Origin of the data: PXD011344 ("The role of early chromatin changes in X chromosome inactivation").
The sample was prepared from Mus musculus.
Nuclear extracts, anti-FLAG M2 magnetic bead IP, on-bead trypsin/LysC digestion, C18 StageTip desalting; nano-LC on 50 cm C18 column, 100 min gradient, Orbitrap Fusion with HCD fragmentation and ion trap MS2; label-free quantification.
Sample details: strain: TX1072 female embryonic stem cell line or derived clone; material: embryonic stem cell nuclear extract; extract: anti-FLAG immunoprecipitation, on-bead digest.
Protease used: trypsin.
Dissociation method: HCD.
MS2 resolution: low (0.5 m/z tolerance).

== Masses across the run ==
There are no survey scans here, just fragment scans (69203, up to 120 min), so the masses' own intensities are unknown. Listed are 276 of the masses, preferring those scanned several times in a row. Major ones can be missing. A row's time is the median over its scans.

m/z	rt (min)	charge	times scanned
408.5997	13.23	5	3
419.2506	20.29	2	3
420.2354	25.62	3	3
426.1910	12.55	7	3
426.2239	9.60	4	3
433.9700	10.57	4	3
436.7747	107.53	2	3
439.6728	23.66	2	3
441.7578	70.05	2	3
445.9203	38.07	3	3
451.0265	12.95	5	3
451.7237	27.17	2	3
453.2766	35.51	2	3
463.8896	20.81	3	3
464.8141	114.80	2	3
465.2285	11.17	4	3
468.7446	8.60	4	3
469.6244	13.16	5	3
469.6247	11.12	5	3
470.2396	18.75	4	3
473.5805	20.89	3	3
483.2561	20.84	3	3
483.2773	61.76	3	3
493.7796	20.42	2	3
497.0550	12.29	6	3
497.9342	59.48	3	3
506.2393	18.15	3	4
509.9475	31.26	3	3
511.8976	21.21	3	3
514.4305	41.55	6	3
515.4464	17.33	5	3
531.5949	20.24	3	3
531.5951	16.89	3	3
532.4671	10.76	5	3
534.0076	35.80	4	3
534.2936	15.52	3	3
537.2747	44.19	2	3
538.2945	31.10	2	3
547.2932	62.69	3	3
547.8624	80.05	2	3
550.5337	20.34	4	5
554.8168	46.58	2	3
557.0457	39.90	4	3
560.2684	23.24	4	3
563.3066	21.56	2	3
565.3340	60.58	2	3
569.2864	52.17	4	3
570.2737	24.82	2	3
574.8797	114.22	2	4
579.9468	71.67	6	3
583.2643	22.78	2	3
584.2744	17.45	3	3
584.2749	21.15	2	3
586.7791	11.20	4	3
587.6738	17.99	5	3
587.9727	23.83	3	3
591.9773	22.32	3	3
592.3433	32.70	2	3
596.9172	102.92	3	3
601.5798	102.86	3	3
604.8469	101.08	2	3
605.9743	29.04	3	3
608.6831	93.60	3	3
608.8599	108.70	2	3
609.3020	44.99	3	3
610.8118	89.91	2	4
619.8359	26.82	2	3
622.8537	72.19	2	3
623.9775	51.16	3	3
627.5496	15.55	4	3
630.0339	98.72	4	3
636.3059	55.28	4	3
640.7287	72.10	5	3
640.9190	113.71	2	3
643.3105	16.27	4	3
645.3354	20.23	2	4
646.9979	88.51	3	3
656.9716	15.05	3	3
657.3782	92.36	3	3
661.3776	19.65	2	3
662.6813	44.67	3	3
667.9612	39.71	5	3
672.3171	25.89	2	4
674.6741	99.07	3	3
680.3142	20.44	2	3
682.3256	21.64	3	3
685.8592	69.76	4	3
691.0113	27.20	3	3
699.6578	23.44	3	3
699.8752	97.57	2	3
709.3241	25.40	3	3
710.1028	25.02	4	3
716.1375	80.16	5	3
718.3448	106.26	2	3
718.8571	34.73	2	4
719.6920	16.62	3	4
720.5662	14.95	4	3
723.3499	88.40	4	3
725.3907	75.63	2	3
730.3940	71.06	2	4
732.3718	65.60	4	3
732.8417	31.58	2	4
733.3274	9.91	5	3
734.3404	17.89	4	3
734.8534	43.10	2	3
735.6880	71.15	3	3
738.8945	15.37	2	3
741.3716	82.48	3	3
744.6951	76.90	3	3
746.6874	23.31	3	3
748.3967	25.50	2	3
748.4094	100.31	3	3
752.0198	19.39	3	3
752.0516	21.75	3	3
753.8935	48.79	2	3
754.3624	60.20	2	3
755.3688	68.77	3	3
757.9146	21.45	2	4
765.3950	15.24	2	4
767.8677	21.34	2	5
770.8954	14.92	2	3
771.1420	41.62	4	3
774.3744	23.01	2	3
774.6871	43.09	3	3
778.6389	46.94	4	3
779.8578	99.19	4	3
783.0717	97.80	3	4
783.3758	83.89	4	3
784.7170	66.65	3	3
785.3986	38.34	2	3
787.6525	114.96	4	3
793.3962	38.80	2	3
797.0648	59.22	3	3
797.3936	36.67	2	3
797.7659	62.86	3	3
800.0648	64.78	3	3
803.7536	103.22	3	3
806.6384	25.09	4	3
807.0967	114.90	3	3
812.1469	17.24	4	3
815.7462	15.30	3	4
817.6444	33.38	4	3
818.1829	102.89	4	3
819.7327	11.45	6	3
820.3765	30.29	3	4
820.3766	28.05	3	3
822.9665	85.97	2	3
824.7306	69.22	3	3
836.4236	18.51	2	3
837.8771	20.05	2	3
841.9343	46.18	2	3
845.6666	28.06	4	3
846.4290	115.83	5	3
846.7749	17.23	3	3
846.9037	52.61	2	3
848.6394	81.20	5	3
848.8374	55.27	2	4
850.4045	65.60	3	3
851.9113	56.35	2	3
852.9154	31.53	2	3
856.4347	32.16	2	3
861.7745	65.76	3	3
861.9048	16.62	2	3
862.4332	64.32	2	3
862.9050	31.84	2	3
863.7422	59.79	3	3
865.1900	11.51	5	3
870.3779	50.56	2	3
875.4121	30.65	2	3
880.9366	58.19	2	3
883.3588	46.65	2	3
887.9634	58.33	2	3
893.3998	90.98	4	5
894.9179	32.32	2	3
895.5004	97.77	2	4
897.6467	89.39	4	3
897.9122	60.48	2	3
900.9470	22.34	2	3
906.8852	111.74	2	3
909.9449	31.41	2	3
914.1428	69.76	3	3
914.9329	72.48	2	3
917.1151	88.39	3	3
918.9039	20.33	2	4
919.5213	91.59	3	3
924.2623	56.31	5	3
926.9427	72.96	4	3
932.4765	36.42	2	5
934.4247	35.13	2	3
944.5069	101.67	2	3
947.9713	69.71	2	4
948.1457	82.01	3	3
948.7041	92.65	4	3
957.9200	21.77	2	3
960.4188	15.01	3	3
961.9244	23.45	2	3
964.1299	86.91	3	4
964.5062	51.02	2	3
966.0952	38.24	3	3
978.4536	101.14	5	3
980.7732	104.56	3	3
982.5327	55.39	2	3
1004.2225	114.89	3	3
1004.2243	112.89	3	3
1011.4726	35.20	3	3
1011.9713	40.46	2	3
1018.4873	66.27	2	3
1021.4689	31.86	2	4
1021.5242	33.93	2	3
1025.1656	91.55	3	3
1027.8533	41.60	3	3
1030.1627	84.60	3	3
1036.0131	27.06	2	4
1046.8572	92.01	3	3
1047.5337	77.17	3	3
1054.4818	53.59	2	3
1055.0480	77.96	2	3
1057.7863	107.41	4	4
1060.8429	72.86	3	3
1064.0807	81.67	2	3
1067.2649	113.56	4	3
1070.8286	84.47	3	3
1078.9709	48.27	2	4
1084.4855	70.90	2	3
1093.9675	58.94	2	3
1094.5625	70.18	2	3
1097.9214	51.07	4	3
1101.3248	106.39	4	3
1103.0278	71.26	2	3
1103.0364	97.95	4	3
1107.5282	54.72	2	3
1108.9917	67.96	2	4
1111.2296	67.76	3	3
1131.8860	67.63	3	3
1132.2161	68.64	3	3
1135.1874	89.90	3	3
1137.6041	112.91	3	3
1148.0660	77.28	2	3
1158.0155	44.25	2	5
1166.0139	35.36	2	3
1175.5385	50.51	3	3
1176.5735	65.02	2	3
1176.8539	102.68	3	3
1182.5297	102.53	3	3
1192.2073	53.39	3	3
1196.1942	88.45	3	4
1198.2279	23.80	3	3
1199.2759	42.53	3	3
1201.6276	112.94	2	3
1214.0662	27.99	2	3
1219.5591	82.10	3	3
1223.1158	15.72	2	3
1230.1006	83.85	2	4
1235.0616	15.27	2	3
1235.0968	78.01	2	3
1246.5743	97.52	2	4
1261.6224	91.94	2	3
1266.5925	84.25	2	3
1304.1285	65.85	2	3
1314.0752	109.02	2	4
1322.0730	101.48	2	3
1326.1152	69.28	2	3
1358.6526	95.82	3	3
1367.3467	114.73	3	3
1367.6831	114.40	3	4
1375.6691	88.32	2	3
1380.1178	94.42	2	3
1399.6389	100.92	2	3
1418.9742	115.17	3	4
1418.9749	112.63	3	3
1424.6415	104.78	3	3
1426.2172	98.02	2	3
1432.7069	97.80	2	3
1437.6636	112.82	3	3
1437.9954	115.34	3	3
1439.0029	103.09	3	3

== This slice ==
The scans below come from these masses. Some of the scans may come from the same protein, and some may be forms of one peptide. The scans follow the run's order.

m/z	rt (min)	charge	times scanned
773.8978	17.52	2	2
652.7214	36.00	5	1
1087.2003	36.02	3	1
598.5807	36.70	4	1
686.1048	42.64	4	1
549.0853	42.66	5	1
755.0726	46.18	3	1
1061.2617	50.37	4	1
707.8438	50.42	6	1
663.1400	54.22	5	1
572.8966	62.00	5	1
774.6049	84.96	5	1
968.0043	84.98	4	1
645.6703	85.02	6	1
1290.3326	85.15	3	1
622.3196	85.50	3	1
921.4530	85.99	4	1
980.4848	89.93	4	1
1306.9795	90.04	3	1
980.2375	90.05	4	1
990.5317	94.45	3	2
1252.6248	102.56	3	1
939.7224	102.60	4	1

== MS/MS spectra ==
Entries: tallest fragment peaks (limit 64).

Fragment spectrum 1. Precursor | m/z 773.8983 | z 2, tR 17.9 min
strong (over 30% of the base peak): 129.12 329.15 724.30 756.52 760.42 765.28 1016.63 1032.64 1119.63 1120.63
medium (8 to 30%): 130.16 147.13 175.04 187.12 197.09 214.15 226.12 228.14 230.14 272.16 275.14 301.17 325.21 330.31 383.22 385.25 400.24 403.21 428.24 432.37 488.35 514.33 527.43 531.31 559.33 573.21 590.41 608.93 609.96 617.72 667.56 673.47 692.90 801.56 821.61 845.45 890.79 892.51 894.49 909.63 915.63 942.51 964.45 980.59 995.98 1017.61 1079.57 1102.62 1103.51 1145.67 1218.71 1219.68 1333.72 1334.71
ID: VNDVCTNGQDLIKK - 0.99
Marked peaks: 1119.63: y10 | 329.15: b3 | 765.28: precursor-H2O²⁺ | 1120.63: y10+i | 129.12: y1-H2O | 724.30: y13²⁺ | 1016.63: y9 | 667.56: y12²⁺ | 214.15: b2 | 275.14: y2 | 801.56: y7 | 1218.71: y11 | 1333.72: y12 | 147.13: y1 | 1017.61: y9+i | 915.63: y8 | 1102.62: y10-NH3 | 531.31: b5 | 428.24: b4 | 1334.71: y12+i | 400.24: a4 | 514.33: b5-NH3 | 1219.68: y11+i | 301.17: a3 | 197.09: b2-NH3

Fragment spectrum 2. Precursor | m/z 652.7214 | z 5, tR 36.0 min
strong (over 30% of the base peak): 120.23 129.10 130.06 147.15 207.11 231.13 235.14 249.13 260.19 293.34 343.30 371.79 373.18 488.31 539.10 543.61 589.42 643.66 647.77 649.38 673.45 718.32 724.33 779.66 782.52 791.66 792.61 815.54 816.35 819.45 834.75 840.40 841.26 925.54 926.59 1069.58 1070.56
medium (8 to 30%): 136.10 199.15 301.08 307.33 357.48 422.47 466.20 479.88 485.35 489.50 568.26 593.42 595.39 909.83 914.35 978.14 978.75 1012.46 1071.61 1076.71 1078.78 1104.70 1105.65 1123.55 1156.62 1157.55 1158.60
ID: KHEAFETDFTVHKDRVNDVCTNGQDLIK - 0.99
Marked peaks: 840.40: y22³⁺ | 129.10: y1-H2O | 724.33: b18³⁺ or b6-H2O | 791.66: b20³⁺ | 673.45: y6 | 147.15: y1 | 488.31: y4 | 649.38: precursor-H2O⁵⁺ | 120.23: F immonium | 371.79: b6²⁺ | 260.19: y2 | 373.18: y3 | 978.14: y17²⁺ | 489.50: y4+i | 307.33: b5²⁺ | 595.39: b5-H2O | 466.20: b4 | 909.83: y16²⁺ | 422.47: b7²⁺ | 479.88: b8²⁺ | 1076.71: b18-H2O²⁺ | 1105.65: b9

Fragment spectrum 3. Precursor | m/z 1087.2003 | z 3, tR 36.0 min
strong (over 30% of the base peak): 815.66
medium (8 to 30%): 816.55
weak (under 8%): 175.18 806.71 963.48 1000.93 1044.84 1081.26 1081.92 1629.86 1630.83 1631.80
ID: no reliable match

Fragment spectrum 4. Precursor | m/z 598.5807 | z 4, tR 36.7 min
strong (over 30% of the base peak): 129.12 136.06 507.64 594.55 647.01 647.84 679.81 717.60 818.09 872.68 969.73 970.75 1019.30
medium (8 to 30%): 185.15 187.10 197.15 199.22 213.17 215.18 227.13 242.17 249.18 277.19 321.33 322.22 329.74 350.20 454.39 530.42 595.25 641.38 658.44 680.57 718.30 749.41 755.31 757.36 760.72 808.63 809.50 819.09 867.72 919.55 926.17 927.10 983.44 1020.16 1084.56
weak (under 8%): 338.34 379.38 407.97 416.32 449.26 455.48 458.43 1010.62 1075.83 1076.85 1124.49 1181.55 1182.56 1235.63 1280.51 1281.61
ID: KLLVSSEDYGRDLTGVQNLRK - 0.99
Marked peaks: 969.73: y17²⁺ | 129.12: y1-H2O | 818.09: y14²⁺ or b15²⁺ | 647.01: y17³⁺ | 136.06: Y immonium | 1019.30: y18²⁺ | 717.60: y19³⁺ | 507.64: y13³⁺ | 872.68: b8 | 679.81: y18³⁺ | 658.44: y5 | 755.31: y20³⁺ | 530.42: y4 | 926.17: y16²⁺ | 760.72: y13²⁺ | 867.72: b16²⁺ | 329.74: y5²⁺ | 757.36: b7 or y6 | 454.39: b4 | 749.41: b20³⁺ or y20-H2O³⁺ | 242.17: b2 | 1075.83: y19²⁺ | 407.97: y7²⁺ | 338.34: b3-NH3 | 458.43: y8²⁺ | 416.32: y3

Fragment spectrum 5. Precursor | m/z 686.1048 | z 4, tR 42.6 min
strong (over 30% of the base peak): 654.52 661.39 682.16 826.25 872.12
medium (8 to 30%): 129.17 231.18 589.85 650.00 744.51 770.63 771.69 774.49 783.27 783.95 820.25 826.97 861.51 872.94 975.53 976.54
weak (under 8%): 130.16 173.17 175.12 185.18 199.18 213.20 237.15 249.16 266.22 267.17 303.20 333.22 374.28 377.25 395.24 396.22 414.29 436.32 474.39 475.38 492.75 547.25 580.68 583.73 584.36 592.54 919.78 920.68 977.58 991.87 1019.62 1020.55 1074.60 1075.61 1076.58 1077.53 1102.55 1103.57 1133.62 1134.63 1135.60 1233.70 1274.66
ID: KHEGFERDLAALGDKVNSLGETAQR - 0.99
Marked peaks: 872.12: y17²⁺ | 826.25: y23³⁺ | 661.39: y6 | 975.53: y9 | 770.63: b14²⁺ | 861.51: y8 | 976.54: y9+i | 783.27: y22³⁺ | 774.49: y7 | 820.25: y23-H2O³⁺ | 744.51: y14²⁺ | 589.85: b16³⁺ | 266.22: b2 | 475.38: y4 | 1074.60: y10 | 592.54: b10²⁺ | 1075.61: y10+i | 249.16: b2-NH3 | 175.12: y1 | 374.28: y3 | 377.25: b3-H2O | 395.24: b3 | 303.20: y2

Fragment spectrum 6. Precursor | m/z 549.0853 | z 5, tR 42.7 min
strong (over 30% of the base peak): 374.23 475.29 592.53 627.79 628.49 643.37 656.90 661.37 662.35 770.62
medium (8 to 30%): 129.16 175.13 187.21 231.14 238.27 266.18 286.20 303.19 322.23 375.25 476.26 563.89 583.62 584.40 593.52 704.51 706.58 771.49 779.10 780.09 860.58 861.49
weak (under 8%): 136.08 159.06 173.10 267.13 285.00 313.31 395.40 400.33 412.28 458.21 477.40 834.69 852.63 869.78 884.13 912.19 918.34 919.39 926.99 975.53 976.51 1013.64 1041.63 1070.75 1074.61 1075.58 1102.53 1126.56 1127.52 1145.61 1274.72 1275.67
The same neutral mass as scan 5, in a different charge state and at about the same time. The peaks in common include that scan's y1, y2, y3, y4, y6, y8, y9 and y10.
ID: KHEGFERDLAALGDKVNSLGETAQR - 0.99
Marked peaks: 661.37: y6 | 475.29: y4 | 627.79: b11²⁺ or b17³⁺ | 374.23: y3 | 770.62: b14²⁺ | 662.35: y6+i | 592.53: b10²⁺ | 656.90: b18³⁺ | 643.37: y6-H2O | 303.19: y2 | 476.26: y4+i | 175.13: y1 | 266.18: b2 | 238.27: y4²⁺ or a2 | 375.25: y3+i | 286.20: y2-NH3 | 861.49: y8 | 834.69: b15²⁺ | 975.53: y9 | 884.13: b16²⁺ | 458.21: y4-NH3 | 1074.61: y10 | 1075.58: y10+i

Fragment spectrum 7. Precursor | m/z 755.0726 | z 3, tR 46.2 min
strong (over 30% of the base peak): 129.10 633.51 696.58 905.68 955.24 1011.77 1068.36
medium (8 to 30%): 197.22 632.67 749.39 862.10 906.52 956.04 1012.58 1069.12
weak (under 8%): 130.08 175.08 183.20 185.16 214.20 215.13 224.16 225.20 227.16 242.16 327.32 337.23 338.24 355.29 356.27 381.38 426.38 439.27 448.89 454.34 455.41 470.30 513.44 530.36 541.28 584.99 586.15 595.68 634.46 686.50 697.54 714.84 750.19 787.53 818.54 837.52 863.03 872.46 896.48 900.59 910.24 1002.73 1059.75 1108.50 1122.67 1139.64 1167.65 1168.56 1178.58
Compared with scan 4, the neutral mass is about 128.10 Da lighter. The peaks in common include that scan's b2, b4 and b8. Shifted by that mass, divided by the ion's charge: scan 4's y13²⁺ to 696.58 (y12²⁺ here), y16²⁺ to 862.10 (y15²⁺ here), y17²⁺ to 905.68 (y16²⁺ here), y18²⁺ to 955.24 (y17²⁺ here), y19²⁺ to 1011.77 (y18²⁺ here).
ID: KLLVSSEDYGRDLTGVQNLR - 0.99
Marked peaks: 1011.77: y18²⁺ | 905.68: y16²⁺ | 955.24: y17²⁺ | 1068.36: y19²⁺ | 696.58: y12²⁺ | 749.39: precursor-H2O³⁺ | 862.10: y15²⁺ | 454.34: b4 | 355.29: b3 | 242.16: b2 | 872.46: b8 | 337.23: b3-H2O | 175.08: y1 | 225.20: b2-NH3 | 787.53: y7 | 426.38: a4 | 686.50: y6 | 896.48: y16-H2O²⁺ | 214.20: a2 | 900.59: y8 | 224.16: b2-H2O | 327.32: a3 | 455.41: b4+i | 356.27: b3+i

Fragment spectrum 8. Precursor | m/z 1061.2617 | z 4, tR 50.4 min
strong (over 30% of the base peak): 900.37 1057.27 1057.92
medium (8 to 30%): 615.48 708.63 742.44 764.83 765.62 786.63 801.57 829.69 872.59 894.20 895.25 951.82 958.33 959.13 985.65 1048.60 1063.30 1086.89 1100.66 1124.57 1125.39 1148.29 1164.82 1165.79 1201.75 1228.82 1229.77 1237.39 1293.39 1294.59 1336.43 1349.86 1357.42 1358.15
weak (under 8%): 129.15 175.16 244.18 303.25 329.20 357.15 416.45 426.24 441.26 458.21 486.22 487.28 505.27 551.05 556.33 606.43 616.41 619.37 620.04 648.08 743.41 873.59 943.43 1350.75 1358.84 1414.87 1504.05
ID: FHRDADETKEWIEEKNQALNTDNYGHDLASVQALQR - 0.99
Marked peaks: 1164.82: y21²⁺ | 958.33: b15²⁺ | 1086.89: b27³⁺ | 1124.57: b28³⁺ or y29³⁺ | 894.20: b14²⁺ | 1228.82: y22²⁺ | 1048.60: y27³⁺ or b26³⁺ | 1148.29: b29³⁺ | 1100.66: y10 or b9 | 872.59: y8 | 786.63: y14²⁺ | 615.48: y5 | 1336.43: b22²⁺ | 801.57: y7 | 829.69: b13²⁺ | 1293.39: y23²⁺ | 951.82: y17²⁺ | 985.65: y9 | 1201.75: a10 | 742.44: b6 | 708.63: b11²⁺ | 1358.15: y24²⁺ | 764.83: b12²⁺ | 873.59: y8+i | 619.37: y11²⁺ | 943.43: y25³⁺ | 648.08: y12²⁺ | 175.16: y1 | 616.41: y5+i | 556.33: b4 | 244.18: y4²⁺ | 303.25: y2 | 416.45: y3 | 441.26: b3

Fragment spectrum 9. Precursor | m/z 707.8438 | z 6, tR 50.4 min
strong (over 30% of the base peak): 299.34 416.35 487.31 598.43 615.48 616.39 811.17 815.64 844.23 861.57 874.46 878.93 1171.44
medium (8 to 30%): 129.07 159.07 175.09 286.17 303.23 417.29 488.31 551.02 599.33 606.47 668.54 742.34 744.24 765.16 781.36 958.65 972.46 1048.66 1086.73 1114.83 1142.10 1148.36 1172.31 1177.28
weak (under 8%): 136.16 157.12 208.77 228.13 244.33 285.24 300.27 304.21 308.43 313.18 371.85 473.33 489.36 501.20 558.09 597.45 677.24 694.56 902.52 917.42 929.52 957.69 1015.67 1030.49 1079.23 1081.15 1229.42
The same neutral mass as scan 8, in a different charge state and at about the same time. Shared peaks include that scan's b6, b12²⁺, b27³⁺, y1, y2, y3, y4²⁺ and y5.
ID: FHRDADETKEWIEEKNQALNTDNYGHDLASVQALQR - 0.99
Marked peaks: 487.31: y4 | 615.48: y5 | 1171.44: b19²⁺ | 416.35: y3 | 844.23: y15²⁺ | 616.39: y5+i | 303.23: y2 | 488.31: y4+i | 765.16: b12²⁺ | 551.02: b9²⁺ or y10²⁺ | 175.09: y1 | 781.36: b19³⁺ | 742.34: b6 | 417.29: y3+i | 286.17: y2-NH3 | 606.47: b10-H2O²⁺ | 159.07: W immonium | 1086.73: b27³⁺ | 972.46: b8 | 1114.83: b18²⁺ | 1177.28: b30³⁺ | 308.43: y5²⁺ | 1079.23: b17²⁺ | 208.77: y3²⁺ | 597.45: y5-H2O | 157.12: y1-H2O | 244.33: y4²⁺ | 371.85: b6²⁺ | 136.16: Y immonium

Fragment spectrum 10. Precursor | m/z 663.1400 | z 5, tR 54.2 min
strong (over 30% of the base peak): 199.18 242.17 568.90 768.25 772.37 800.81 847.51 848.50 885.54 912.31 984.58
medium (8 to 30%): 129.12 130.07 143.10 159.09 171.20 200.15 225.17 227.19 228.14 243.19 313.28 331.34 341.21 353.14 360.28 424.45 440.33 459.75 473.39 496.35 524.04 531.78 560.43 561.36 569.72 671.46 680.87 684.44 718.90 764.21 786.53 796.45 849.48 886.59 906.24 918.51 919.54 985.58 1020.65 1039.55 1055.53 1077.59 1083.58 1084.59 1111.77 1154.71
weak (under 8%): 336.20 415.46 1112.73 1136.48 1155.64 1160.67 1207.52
ID: LIQSHPESAEDLKEKCTELNQAWTSLGKR - 0.90
Marked peaks: 199.18: a2 | 847.51: y7 | 848.50: y7+i | 159.09: W immonium | 918.51: y8 | 560.43: y5 | 227.19: b2 | 424.45: y7²⁺ or b4-H2O | 919.54: y8+i | 524.04: y9²⁺ | 360.28: y3 | 459.75: y8²⁺ | 473.39: y4 | 331.34: y6²⁺ | 415.46: y7-H2O²⁺ | 1160.67: y10 | 1207.52: b11

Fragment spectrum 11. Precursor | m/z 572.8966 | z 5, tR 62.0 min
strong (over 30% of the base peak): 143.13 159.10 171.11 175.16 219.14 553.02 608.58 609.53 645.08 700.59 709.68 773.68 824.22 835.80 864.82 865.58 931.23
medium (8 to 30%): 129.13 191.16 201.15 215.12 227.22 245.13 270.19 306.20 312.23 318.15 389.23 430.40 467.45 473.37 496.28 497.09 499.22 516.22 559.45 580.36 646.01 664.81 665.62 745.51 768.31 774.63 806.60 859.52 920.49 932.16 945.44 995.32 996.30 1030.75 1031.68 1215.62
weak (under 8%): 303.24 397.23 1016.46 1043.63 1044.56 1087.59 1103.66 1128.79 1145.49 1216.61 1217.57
ID: GLVSSDELAKDVTGAEALLERHQEHR - 0.99
Marked peaks: 143.13: a2 | 773.68: y13²⁺ | 824.22: y14²⁺ | 835.80: y22³⁺ | 645.08: y10²⁺ | 709.68: y11²⁺ | 609.53: y9²⁺ | 175.16: y1 | 553.02: y8²⁺ | 931.23: y16²⁺ | 171.11: b2 | 806.60: y21³⁺ | 768.31: y20³⁺ | 995.32: y17²⁺ | 1030.75: y18²⁺ | 312.23: y2 | 516.22: y13³⁺ | 496.28: y7²⁺ | 559.45: b6 | 270.19: b3

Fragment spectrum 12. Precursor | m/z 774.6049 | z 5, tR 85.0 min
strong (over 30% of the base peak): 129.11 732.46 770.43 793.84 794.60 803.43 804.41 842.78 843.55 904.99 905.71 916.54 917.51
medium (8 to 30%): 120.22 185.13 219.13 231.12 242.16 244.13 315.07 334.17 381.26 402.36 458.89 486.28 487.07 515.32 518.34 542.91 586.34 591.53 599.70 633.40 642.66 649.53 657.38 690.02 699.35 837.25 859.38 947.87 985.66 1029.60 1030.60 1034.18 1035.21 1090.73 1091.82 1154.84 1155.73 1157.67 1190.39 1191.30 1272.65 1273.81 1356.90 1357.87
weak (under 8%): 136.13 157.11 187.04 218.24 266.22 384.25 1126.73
ID: KHEDFDKAINVQEEKIAALQAFADQLIAVDHYAK - 0.99
Marked peaks: 803.43: y7 | 916.54: y8 | 842.78: b22³⁺ or b14²⁺ | 770.43: b20³⁺ | 804.41: y7+i | 917.51: y8+i | 793.84: b21³⁺ | 904.99: b24³⁺ | 732.46: y6 | 129.11: y1-H2O | 633.40: y5 | 947.87: b25³⁺ | 1029.60: y9 | 518.34: y4 | 1090.73: b19²⁺ | 1030.60: y9+i | 1190.39: b21²⁺ | 458.89: y8²⁺ | 1034.18: b18²⁺ | 690.02: b18³⁺ | 402.36: y7²⁺ | 120.22: F immonium | 1154.84: b20²⁺ | 649.53: b11²⁺ | 542.91: b9²⁺ | 657.38: b5 | 1356.90: b24²⁺ | 515.32: y9²⁺ | 381.26: y3 | 486.28: b8²⁺ | 1157.67: y10 | 1272.65: y11 | 1273.81: y11+i | 136.13: Y immonium | 218.24: y2 | 266.22: b2

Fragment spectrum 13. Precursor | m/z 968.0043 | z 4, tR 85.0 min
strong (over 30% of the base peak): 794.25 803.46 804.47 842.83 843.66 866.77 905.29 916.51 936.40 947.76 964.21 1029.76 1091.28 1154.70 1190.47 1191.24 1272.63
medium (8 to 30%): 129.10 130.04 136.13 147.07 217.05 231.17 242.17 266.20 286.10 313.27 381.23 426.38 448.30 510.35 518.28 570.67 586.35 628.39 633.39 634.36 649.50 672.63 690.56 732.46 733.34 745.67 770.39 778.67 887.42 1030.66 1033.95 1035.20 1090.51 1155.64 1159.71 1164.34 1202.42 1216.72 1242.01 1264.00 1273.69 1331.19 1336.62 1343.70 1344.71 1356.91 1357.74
The same neutral mass as scan 12, at another charge and at about the same time. Shared peaks include that scan's b25³⁺, y3, y4, y5, y6, y7, y8 and y11.
ID: KHEDFDKAINVQEEKIAALQAFADQLIAVDHYAK - 0.99
Marked peaks: 905.29: b24³⁺ | 916.51: y8 | 803.46: y7 | 947.76: b25³⁺ | 1029.76: y19²⁺ or y9 | 842.83: b22³⁺ or b14²⁺ | 1190.47: b21²⁺ | 866.77: b23³⁺ | 804.47: y7+i | 1154.70: b20²⁺ | 1272.63: y11 | 732.46: y6 | 770.39: b20³⁺ | 129.10: y1-H2O | 518.28: y4 | 633.39: y5 | 1273.69: y11+i | 1356.91: b24²⁺ | 649.50: b11²⁺ | 1264.00: b22²⁺ | 1343.70: y12 | 1090.51: b19²⁺ | 1336.62: y24²⁺ | 266.20: b2 | 672.63: y12²⁺ | 136.13: Y immonium | 147.07: y1 | 381.23: y3 | 510.35: b4

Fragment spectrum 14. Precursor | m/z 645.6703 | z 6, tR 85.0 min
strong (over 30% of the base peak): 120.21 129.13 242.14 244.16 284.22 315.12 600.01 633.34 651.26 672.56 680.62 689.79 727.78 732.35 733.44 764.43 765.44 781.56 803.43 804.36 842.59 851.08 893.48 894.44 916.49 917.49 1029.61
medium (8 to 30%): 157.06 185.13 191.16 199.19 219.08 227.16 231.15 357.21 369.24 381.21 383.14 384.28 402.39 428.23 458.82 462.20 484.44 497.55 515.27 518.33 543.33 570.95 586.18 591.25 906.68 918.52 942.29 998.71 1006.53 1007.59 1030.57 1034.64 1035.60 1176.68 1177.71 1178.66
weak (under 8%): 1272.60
The same neutral mass as scan 13, in a different charge state and at about the same time. Recurring here: scan 13's y3, y4, y5, y6, y7, y8, y11 and y12²⁺.
ID: KHEDFDKAINVQEEKIAALQAFADQLIAVDHYAK - 0.99
Marked peaks: 803.43: y7 | 916.49: y8 | 804.36: y7+i | 727.78: b19³⁺ | 917.49: y8+i | 129.13: y1-H2O | 842.59: b14²⁺ | 633.34: y5 | 689.79: b18³⁺ | 781.56: y14²⁺ | 732.35: y6 | 672.56: y12²⁺ | 120.21: F immonium | 600.01: b10²⁺ | 1029.61: y9 | 518.33: y4 | 191.16: y3²⁺ | 906.68: b15²⁺ | 1030.57: y9+i | 402.39: y7²⁺ | 515.27: y9²⁺ | 998.71: b17²⁺ | 458.82: y8²⁺ | 381.21: y3 | 1272.60: y11

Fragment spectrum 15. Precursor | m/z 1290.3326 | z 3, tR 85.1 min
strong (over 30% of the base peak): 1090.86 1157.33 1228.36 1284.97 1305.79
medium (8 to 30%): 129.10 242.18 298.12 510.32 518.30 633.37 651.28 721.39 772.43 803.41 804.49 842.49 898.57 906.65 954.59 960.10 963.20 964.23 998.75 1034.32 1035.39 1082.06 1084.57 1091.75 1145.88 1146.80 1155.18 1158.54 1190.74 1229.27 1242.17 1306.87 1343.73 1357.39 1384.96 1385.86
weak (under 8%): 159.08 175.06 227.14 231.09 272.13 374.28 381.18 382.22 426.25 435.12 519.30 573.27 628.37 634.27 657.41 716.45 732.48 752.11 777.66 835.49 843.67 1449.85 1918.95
Same neutral mass as scan 14, at another charge and at about the same time. Shared peaks include that scan's b14²⁺, b15²⁺, b17²⁺, y3, y4, y5, y6 and y7.
ID: KHEDFDKAINVQEEKIAALQAFADQLIAVDHYAK - 0.99
Marked peaks: 1157.33: y10 | 1090.86: b19²⁺ | 1145.88: b20-H2O²⁺ | 1034.32: b18²⁺ | 998.75: b17²⁺ | 518.30: y4 | 963.20: b16²⁺ | 772.43: b6 | 906.65: b15²⁺ | 1082.06: b19-NH3²⁺ or b19-H2O²⁺ | 842.49: b14²⁺ | 803.41: y7 | 633.37: y5 | 1084.57: b9 | 1343.73: y12 | 129.10: y1-H2O | 898.57: y8-H2O | 510.32: b4 | 519.30: y4+i | 732.48: y6 | 381.18: y3 | 1449.85: y26²⁺ | 657.41: b5

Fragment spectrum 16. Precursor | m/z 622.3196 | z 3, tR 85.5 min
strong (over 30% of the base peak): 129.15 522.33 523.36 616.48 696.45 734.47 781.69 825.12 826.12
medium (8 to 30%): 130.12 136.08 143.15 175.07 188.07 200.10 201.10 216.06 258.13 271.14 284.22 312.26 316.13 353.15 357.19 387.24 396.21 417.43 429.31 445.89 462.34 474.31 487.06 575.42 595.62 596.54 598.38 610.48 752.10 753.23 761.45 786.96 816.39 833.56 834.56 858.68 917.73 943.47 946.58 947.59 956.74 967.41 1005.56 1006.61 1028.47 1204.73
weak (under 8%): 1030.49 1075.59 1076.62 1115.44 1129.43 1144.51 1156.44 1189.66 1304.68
ID: EKCTELNQAWTSLGKR as its M+1 isotope - 0.50
Marked peaks: 781.69: b14²⁺ | 696.45: b12²⁺ | 175.07: y1 | 462.34: b4 | 258.13: b2 | 946.58: b8 | 1304.68: b11

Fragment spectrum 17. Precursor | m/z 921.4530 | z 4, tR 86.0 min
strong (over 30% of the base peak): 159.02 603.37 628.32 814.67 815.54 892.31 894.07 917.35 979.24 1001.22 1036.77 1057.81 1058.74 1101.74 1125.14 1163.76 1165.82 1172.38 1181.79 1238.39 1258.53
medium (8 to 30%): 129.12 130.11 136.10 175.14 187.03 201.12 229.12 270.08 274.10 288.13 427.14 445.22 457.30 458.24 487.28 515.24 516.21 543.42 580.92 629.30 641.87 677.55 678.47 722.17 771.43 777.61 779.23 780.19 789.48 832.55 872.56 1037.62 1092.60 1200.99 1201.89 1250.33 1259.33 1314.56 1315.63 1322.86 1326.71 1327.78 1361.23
ID: KASAFNSWFENAEEDLTDPVRCNSLEEIKALR - 0.90
Marked peaks: 814.67: y14²⁺ | 1058.74: y9 | 1036.77: y18²⁺ | 1165.82: y20²⁺ | 1172.38: y10 | 159.02: W immonium | 979.24: y17²⁺ | 1258.53: y22²⁺ | 892.31: b8 | 270.08: b3-NH3 or y2-H2O | 677.55: b12²⁺ | 1322.86: y23²⁺ | 1200.99: y21²⁺ | 641.87: b11²⁺ | 288.13: y2 | 777.61: y20³⁺ | 487.28: y4 | 175.14: y1

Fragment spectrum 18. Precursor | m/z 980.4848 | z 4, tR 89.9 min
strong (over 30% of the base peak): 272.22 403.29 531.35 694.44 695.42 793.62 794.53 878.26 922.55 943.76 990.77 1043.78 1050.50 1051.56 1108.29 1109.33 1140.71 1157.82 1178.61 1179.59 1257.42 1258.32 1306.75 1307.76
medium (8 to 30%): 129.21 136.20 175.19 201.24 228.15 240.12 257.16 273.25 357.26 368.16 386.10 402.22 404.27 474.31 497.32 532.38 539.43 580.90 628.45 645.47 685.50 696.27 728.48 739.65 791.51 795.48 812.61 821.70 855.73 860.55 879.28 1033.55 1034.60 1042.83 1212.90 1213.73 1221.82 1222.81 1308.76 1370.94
ID: LKDIN(deam)KVAEDLESEGLMAEEVQAVQQQEVYGAMPR - 0.45 or LKDINKVAEDLESEGLMAEEVQAVQ(deam)QQEVYGAMPR - 0.15 or LKDINKVAEDLESEGLMAEEVQAVQQQ(deam)EVYGAMPR - 0.10 or LKDINKVAEDLESEGLMAEEVQAVQQ(deam)QEVYGAMPR - 0.10
Localization is not certain.
Marked peaks for the leading candidate: 793.62: y7 or b14²⁺ | 694.44: y6 | 531.35: y5 | 1306.75: y11 | 272.22: y2 | 403.29: y3 | 1050.50: y9 | 922.55: y8 | 1307.76: y11+i | 1178.61: y10 | 1051.56: y9+i | 695.42: y6+i | 1179.59: y10+i | 532.38: y5+i | 1033.55: y9-NH3 | 175.19: y1 | 136.20: Y immonium | 474.31: y4 | 685.50: b12²⁺ or a6 | 812.61: b7 | 404.27: y3+i | 357.26: b3

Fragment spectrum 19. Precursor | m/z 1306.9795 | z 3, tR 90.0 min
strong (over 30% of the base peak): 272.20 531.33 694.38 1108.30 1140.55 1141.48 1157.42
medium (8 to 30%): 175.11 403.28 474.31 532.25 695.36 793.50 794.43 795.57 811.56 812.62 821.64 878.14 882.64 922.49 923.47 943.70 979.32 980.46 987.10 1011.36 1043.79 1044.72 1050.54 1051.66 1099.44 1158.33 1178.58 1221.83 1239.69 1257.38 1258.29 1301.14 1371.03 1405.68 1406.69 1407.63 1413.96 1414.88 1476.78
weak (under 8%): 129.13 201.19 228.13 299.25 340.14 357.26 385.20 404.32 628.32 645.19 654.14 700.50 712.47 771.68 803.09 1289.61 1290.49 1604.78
ID: LKDINKVAEDLESEGLMAEEVQAVQQQEVYGAMPR as its M+1 isotope - 0.90
Marked peaks: 272.20: y2 | 694.38: y6 | 1108.30: b20²⁺ | 531.33: y5 | 1157.42: b21²⁺ | 1257.38: b23²⁺ | 403.28: y3 | 793.50: y7 or b7-H2O | 1178.58: y10 | 1050.54: y9 | 979.32: b18²⁺ | 922.49: y8 | 1221.83: b22²⁺ | 1043.79: b19²⁺ | 943.70: b17²⁺ | 1405.68: y12 | 1051.66: y9+i | 878.14: b16²⁺ | 695.36: y6+i | 923.47: y8+i | 1371.03: b25²⁺ | 811.56: b7 | 532.25: y5+i | 1406.69: y12+i | 1476.78: y13 | 175.11: y1 | 882.64: b8 | 474.31: y4 | 821.64: b15²⁺ | 1239.69: b11 | 1289.61: y11-NH3 | 1290.49: y11-NH3+i | 357.26: b3 | 712.47: b6 | 404.32: y3+i | 803.09: y14²⁺ | 340.14: b3-NH3 | 385.20: y3-H2O | 654.14: y11²⁺ | 1604.78: y14

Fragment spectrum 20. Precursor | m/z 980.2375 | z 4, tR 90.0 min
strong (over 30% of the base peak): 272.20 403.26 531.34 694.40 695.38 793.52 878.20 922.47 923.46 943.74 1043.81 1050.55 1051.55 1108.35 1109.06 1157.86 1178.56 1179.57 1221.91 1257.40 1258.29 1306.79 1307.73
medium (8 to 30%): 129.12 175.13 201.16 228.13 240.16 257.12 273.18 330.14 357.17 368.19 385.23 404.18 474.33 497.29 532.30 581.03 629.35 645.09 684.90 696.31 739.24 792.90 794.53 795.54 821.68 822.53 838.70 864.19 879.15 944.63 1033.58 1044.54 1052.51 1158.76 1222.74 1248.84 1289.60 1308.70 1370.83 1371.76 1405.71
ID: LKDINKVAEDLESEGLMAEEVQAVQQQEVYGAMPR - 0.99
Marked peaks: 694.40: y6 | 272.20: y2 | 531.34: y5 | 1306.79: b24²⁺ or y11 | 1108.35: b20²⁺ | 793.52: y7 | 403.26: y3 | 878.20: b16²⁺ | 922.47: y8 | 1050.55: y9 | 1157.86: b21²⁺ | 943.74: b17²⁺ | 1257.40: b23²⁺ | 1043.81: b19²⁺ | 1178.56: y10 | 1221.91: b22²⁺ | 695.38: y6+i | 923.46: y8+i | 1051.55: y9+i | 1179.57: y10+i | 821.68: b15²⁺ | 532.30: y5+i | 474.33: y4 | 1289.60: y11-NH3 | 404.18: y3+i | 838.70: b23³⁺ | 1370.83: b25²⁺ | 357.17: b3 | 1033.58: y9-NH3 | 684.90: b12²⁺ | 175.13: y1 | 739.24: b20³⁺ or y13²⁺ | 385.23: y3-H2O | 792.90: b14²⁺ | 1405.71: y12

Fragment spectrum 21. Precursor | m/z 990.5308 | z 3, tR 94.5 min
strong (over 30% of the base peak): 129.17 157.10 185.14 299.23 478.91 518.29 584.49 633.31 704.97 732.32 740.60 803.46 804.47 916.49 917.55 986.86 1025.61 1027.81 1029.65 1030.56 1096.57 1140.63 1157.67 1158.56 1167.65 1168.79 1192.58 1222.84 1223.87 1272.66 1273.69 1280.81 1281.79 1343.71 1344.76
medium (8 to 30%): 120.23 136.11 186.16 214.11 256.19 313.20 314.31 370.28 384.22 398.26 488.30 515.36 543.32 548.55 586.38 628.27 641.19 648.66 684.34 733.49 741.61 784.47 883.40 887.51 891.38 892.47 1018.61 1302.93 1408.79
Against scan 15, this peptide measures about 899.41 Da lighter. Recurring here: that scan's y4, y5, y6, y7, y10 and y12. Moved by the same mass, divided by the ion's charge: scan 15's b9 to 185.14 (b2 here), b18²⁺ to 584.49 (b11²⁺ here), b19²⁺ to 641.19 (b12²⁺ here).
ID: AINVQEEKIAALQAFADQLIAVDHYAK - 0.99
Marked peaks: 803.46: y7 | 916.49: y8 | 740.60: b14²⁺ | 299.23: b3 | 917.55: y8+i | 1029.65: y9 or y19²⁺ | 1167.65: b11 | 1343.71: y12 | 704.97: b13²⁺ | 1096.57: b10 | 1272.66: y11 | 1344.76: y12+i | 732.32: y6 | 1025.61: b9 | 518.29: y4 | 1280.81: b12 | 633.31: y5 | 1027.81: b19²⁺ | 1273.69: y11+i | 185.14: b2 | 157.10: a2 | 804.47: y7+i | 1158.56: y21²⁺ | 584.49: b11²⁺ | 1222.84: y22²⁺ | 1168.79: b11+i | 129.17: y1-H2O | 1157.67: y10 | 1281.79: b12+i | 398.26: b4 | 136.11: Y immonium | 1018.61: b19-H2O²⁺ | 120.23: F immonium | 891.38: y24³⁺ | 784.47: b7 | 515.36: y9²⁺ or y14-H2O³⁺ | 733.49: y6+i | 641.19: b12²⁺ | 370.28: a4 | 1408.79: b13

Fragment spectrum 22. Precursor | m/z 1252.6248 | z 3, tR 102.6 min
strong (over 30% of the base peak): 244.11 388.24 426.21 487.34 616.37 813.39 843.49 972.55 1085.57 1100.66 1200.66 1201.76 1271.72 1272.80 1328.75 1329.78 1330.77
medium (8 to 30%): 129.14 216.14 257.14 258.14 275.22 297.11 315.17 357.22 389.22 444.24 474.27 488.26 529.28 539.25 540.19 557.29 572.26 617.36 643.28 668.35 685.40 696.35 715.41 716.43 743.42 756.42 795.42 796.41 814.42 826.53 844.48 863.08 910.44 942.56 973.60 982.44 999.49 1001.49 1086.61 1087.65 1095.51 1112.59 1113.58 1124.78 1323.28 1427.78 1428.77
ID: EANELQQWITEKEAALTNEEVGADLEQVEVLQK as its M+1 isotope - 0.55 or EANELQQWITEKEAALTN(deam)EEVGADLEQVEVLQK - 0.20
Marked peaks for the leading candidate: 1329.78: y12+i | 1328.75: y12 | 388.24: y3 | 616.37: y5 | 1200.66: y10 | 244.11: y4²⁺ | 487.34: y4 | 426.21: b4-H2O | 972.55: y8 | 813.39: b7 | 1085.57: y9 | 1271.72: y11 | 843.49: y7 | 999.49: b8 | 982.44: b8-NH3 | 258.14: y2-NH3 | 557.29: b5 | 715.41: y6 | 1086.61: y9+i | 540.19: b5-NH3 | 444.24: b4 | 973.60: y8+i | 796.41: b7-NH3 | 275.22: y2 | 315.17: b3 | 814.42: b7+i | 685.40: b6 | 826.53: y7-NH3 | 1427.78: y13 | 1112.59: b9 | 297.11: b3-H2O | 129.14: y1-H2O | 389.22: y3+i | 257.14: y2-H2O | 539.25: b5-H2O | 795.42: b7-H2O | 668.35: b6-NH3 | 1095.51: b9-NH3 | 529.28: a5

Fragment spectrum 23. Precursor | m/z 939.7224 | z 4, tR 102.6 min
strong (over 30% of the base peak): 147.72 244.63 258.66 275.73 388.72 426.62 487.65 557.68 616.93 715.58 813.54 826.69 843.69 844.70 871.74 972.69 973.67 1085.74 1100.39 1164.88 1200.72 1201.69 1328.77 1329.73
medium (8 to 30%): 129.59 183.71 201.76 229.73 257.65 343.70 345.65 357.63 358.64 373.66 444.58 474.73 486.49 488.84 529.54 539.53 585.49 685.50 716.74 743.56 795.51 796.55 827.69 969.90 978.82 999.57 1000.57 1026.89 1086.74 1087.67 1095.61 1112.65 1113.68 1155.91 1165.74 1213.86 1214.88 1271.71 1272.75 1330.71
ID: EANELQQWITEKEAALTNEEVGADLEQVEVLQK as its M+1 isotope - 0.85
Marked peaks: 972.69: y8 | 487.65: y4 | 715.58: y6 | 1328.77: y12 | 843.69: y7 | 1200.72: y10 | 1329.73: y12+i | 244.63: y4²⁺ | 973.67: y8+i | 1085.74: y9 | 1201.69: y10+i | 871.74: b15²⁺ | 1100.39: b19²⁺ | 1164.88: b20²⁺ | 813.54: b7 | 844.70: y7+i | 969.90: b17-H2O²⁺ | 1271.71: y11 or y23²⁺ | 999.57: b8 | 1112.65: b9 | 1086.74: y9+i | 539.53: b5-H2O | 978.82: b17²⁺ | 685.50: b6 | 716.74: y6+i | 488.84: y4+i | 1155.91: b20-H2O²⁺ | 1000.57: b8+i | 1113.68: b9+i | 1095.61: b9-NH3 | 795.51: b7-H2O | 1213.86: b10 | 1026.89: b18-H2O²⁺

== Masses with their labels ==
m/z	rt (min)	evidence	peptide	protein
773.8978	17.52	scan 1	VNDVCTNGQDLIKK	Sptan1
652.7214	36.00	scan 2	KHEAFETDFTVHKDRVNDVCTNGQDLIK	Sptan1
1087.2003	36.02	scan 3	not assigned	-
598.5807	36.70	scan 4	KLLVSSEDYGRDLTGVQNLRK	Sptan1
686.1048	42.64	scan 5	KHEGFERDLAALGDKVNSLGETAQR	Sptan1
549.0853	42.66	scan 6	KHEGFERDLAALGDKVNSLGETAQR	Sptan1
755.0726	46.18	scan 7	KLLVSSEDYGRDLTGVQNLR	Sptan1
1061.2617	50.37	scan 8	FHRDADETKEWIEEKNQALNTDNYGHDLASVQALQR	Sptan1
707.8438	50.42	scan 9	FHRDADETKEWIEEKNQALNTDNYGHDLASVQALQR	Sptan1
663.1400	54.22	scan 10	LIQSHPESAEDLKEKCTELNQAWTSLGKR	Sptan1
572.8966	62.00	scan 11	GLVSSDELAKDVTGAEALLERHQEHR	Sptan1
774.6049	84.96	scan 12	KHEDFDKAINVQEEKIAALQAFADQLIAVDHYAK	Sptan1
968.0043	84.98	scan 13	KHEDFDKAINVQEEKIAALQAFADQLIAVDHYAK	Sptan1
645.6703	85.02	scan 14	KHEDFDKAINVQEEKIAALQAFADQLIAVDHYAK	Sptan1
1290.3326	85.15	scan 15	KHEDFDKAINVQEEKIAALQAFADQLIAVDHYAK	Sptan1
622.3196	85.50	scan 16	EKCTELNQAWTSLGKR as its M+1 isotope (only a guess)	Sptan1, if the peptide is right
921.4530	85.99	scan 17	KASAFNSWFENAEEDLTDPVRCNSLEEIKALR	Sptan1
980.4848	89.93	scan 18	LKDIN(deam)KVAEDLESEGLMAEEVQAVQQQEVYGAMPR (only a guess)	Sptan1, if the peptide is right
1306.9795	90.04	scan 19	LKDINKVAEDLESEGLMAEEVQAVQQQEVYGAMPR as its M+1 isotope	Sptan1
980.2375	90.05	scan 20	LKDINKVAEDLESEGLMAEEVQAVQQQEVYGAMPR	Sptan1
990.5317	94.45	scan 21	AINVQEEKIAALQAFADQLIAVDHYAK	Sptan1
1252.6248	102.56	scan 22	EANELQQWITEKEAALTNEEVGADLEQVEVLQK as its M+1 isotope (uncertain)	Sptan1, if the peptide is right
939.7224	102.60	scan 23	EANELQQWITEKEAALTNEEVGADLEQVEVLQK as its M+1 isotope	Sptan1

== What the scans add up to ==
- Scans 1, 2, 4, 5, 6, 7, 8, 9, 10, 11, 12, 13, 14, 15, 17, 19, 20, 21 and 23: 13 peptides of Spectrin alpha chain, non-erythrocytic 1 (Sptan1, P16546). These scans cover residues 1099-1131, 1147-1181, 1238-1327, 1360-1385, 1486-1519, 1784-1804, 1911-1939 and 2099-2130 of its 2472 residues. Scans 16, 18 and 22 may belong here too.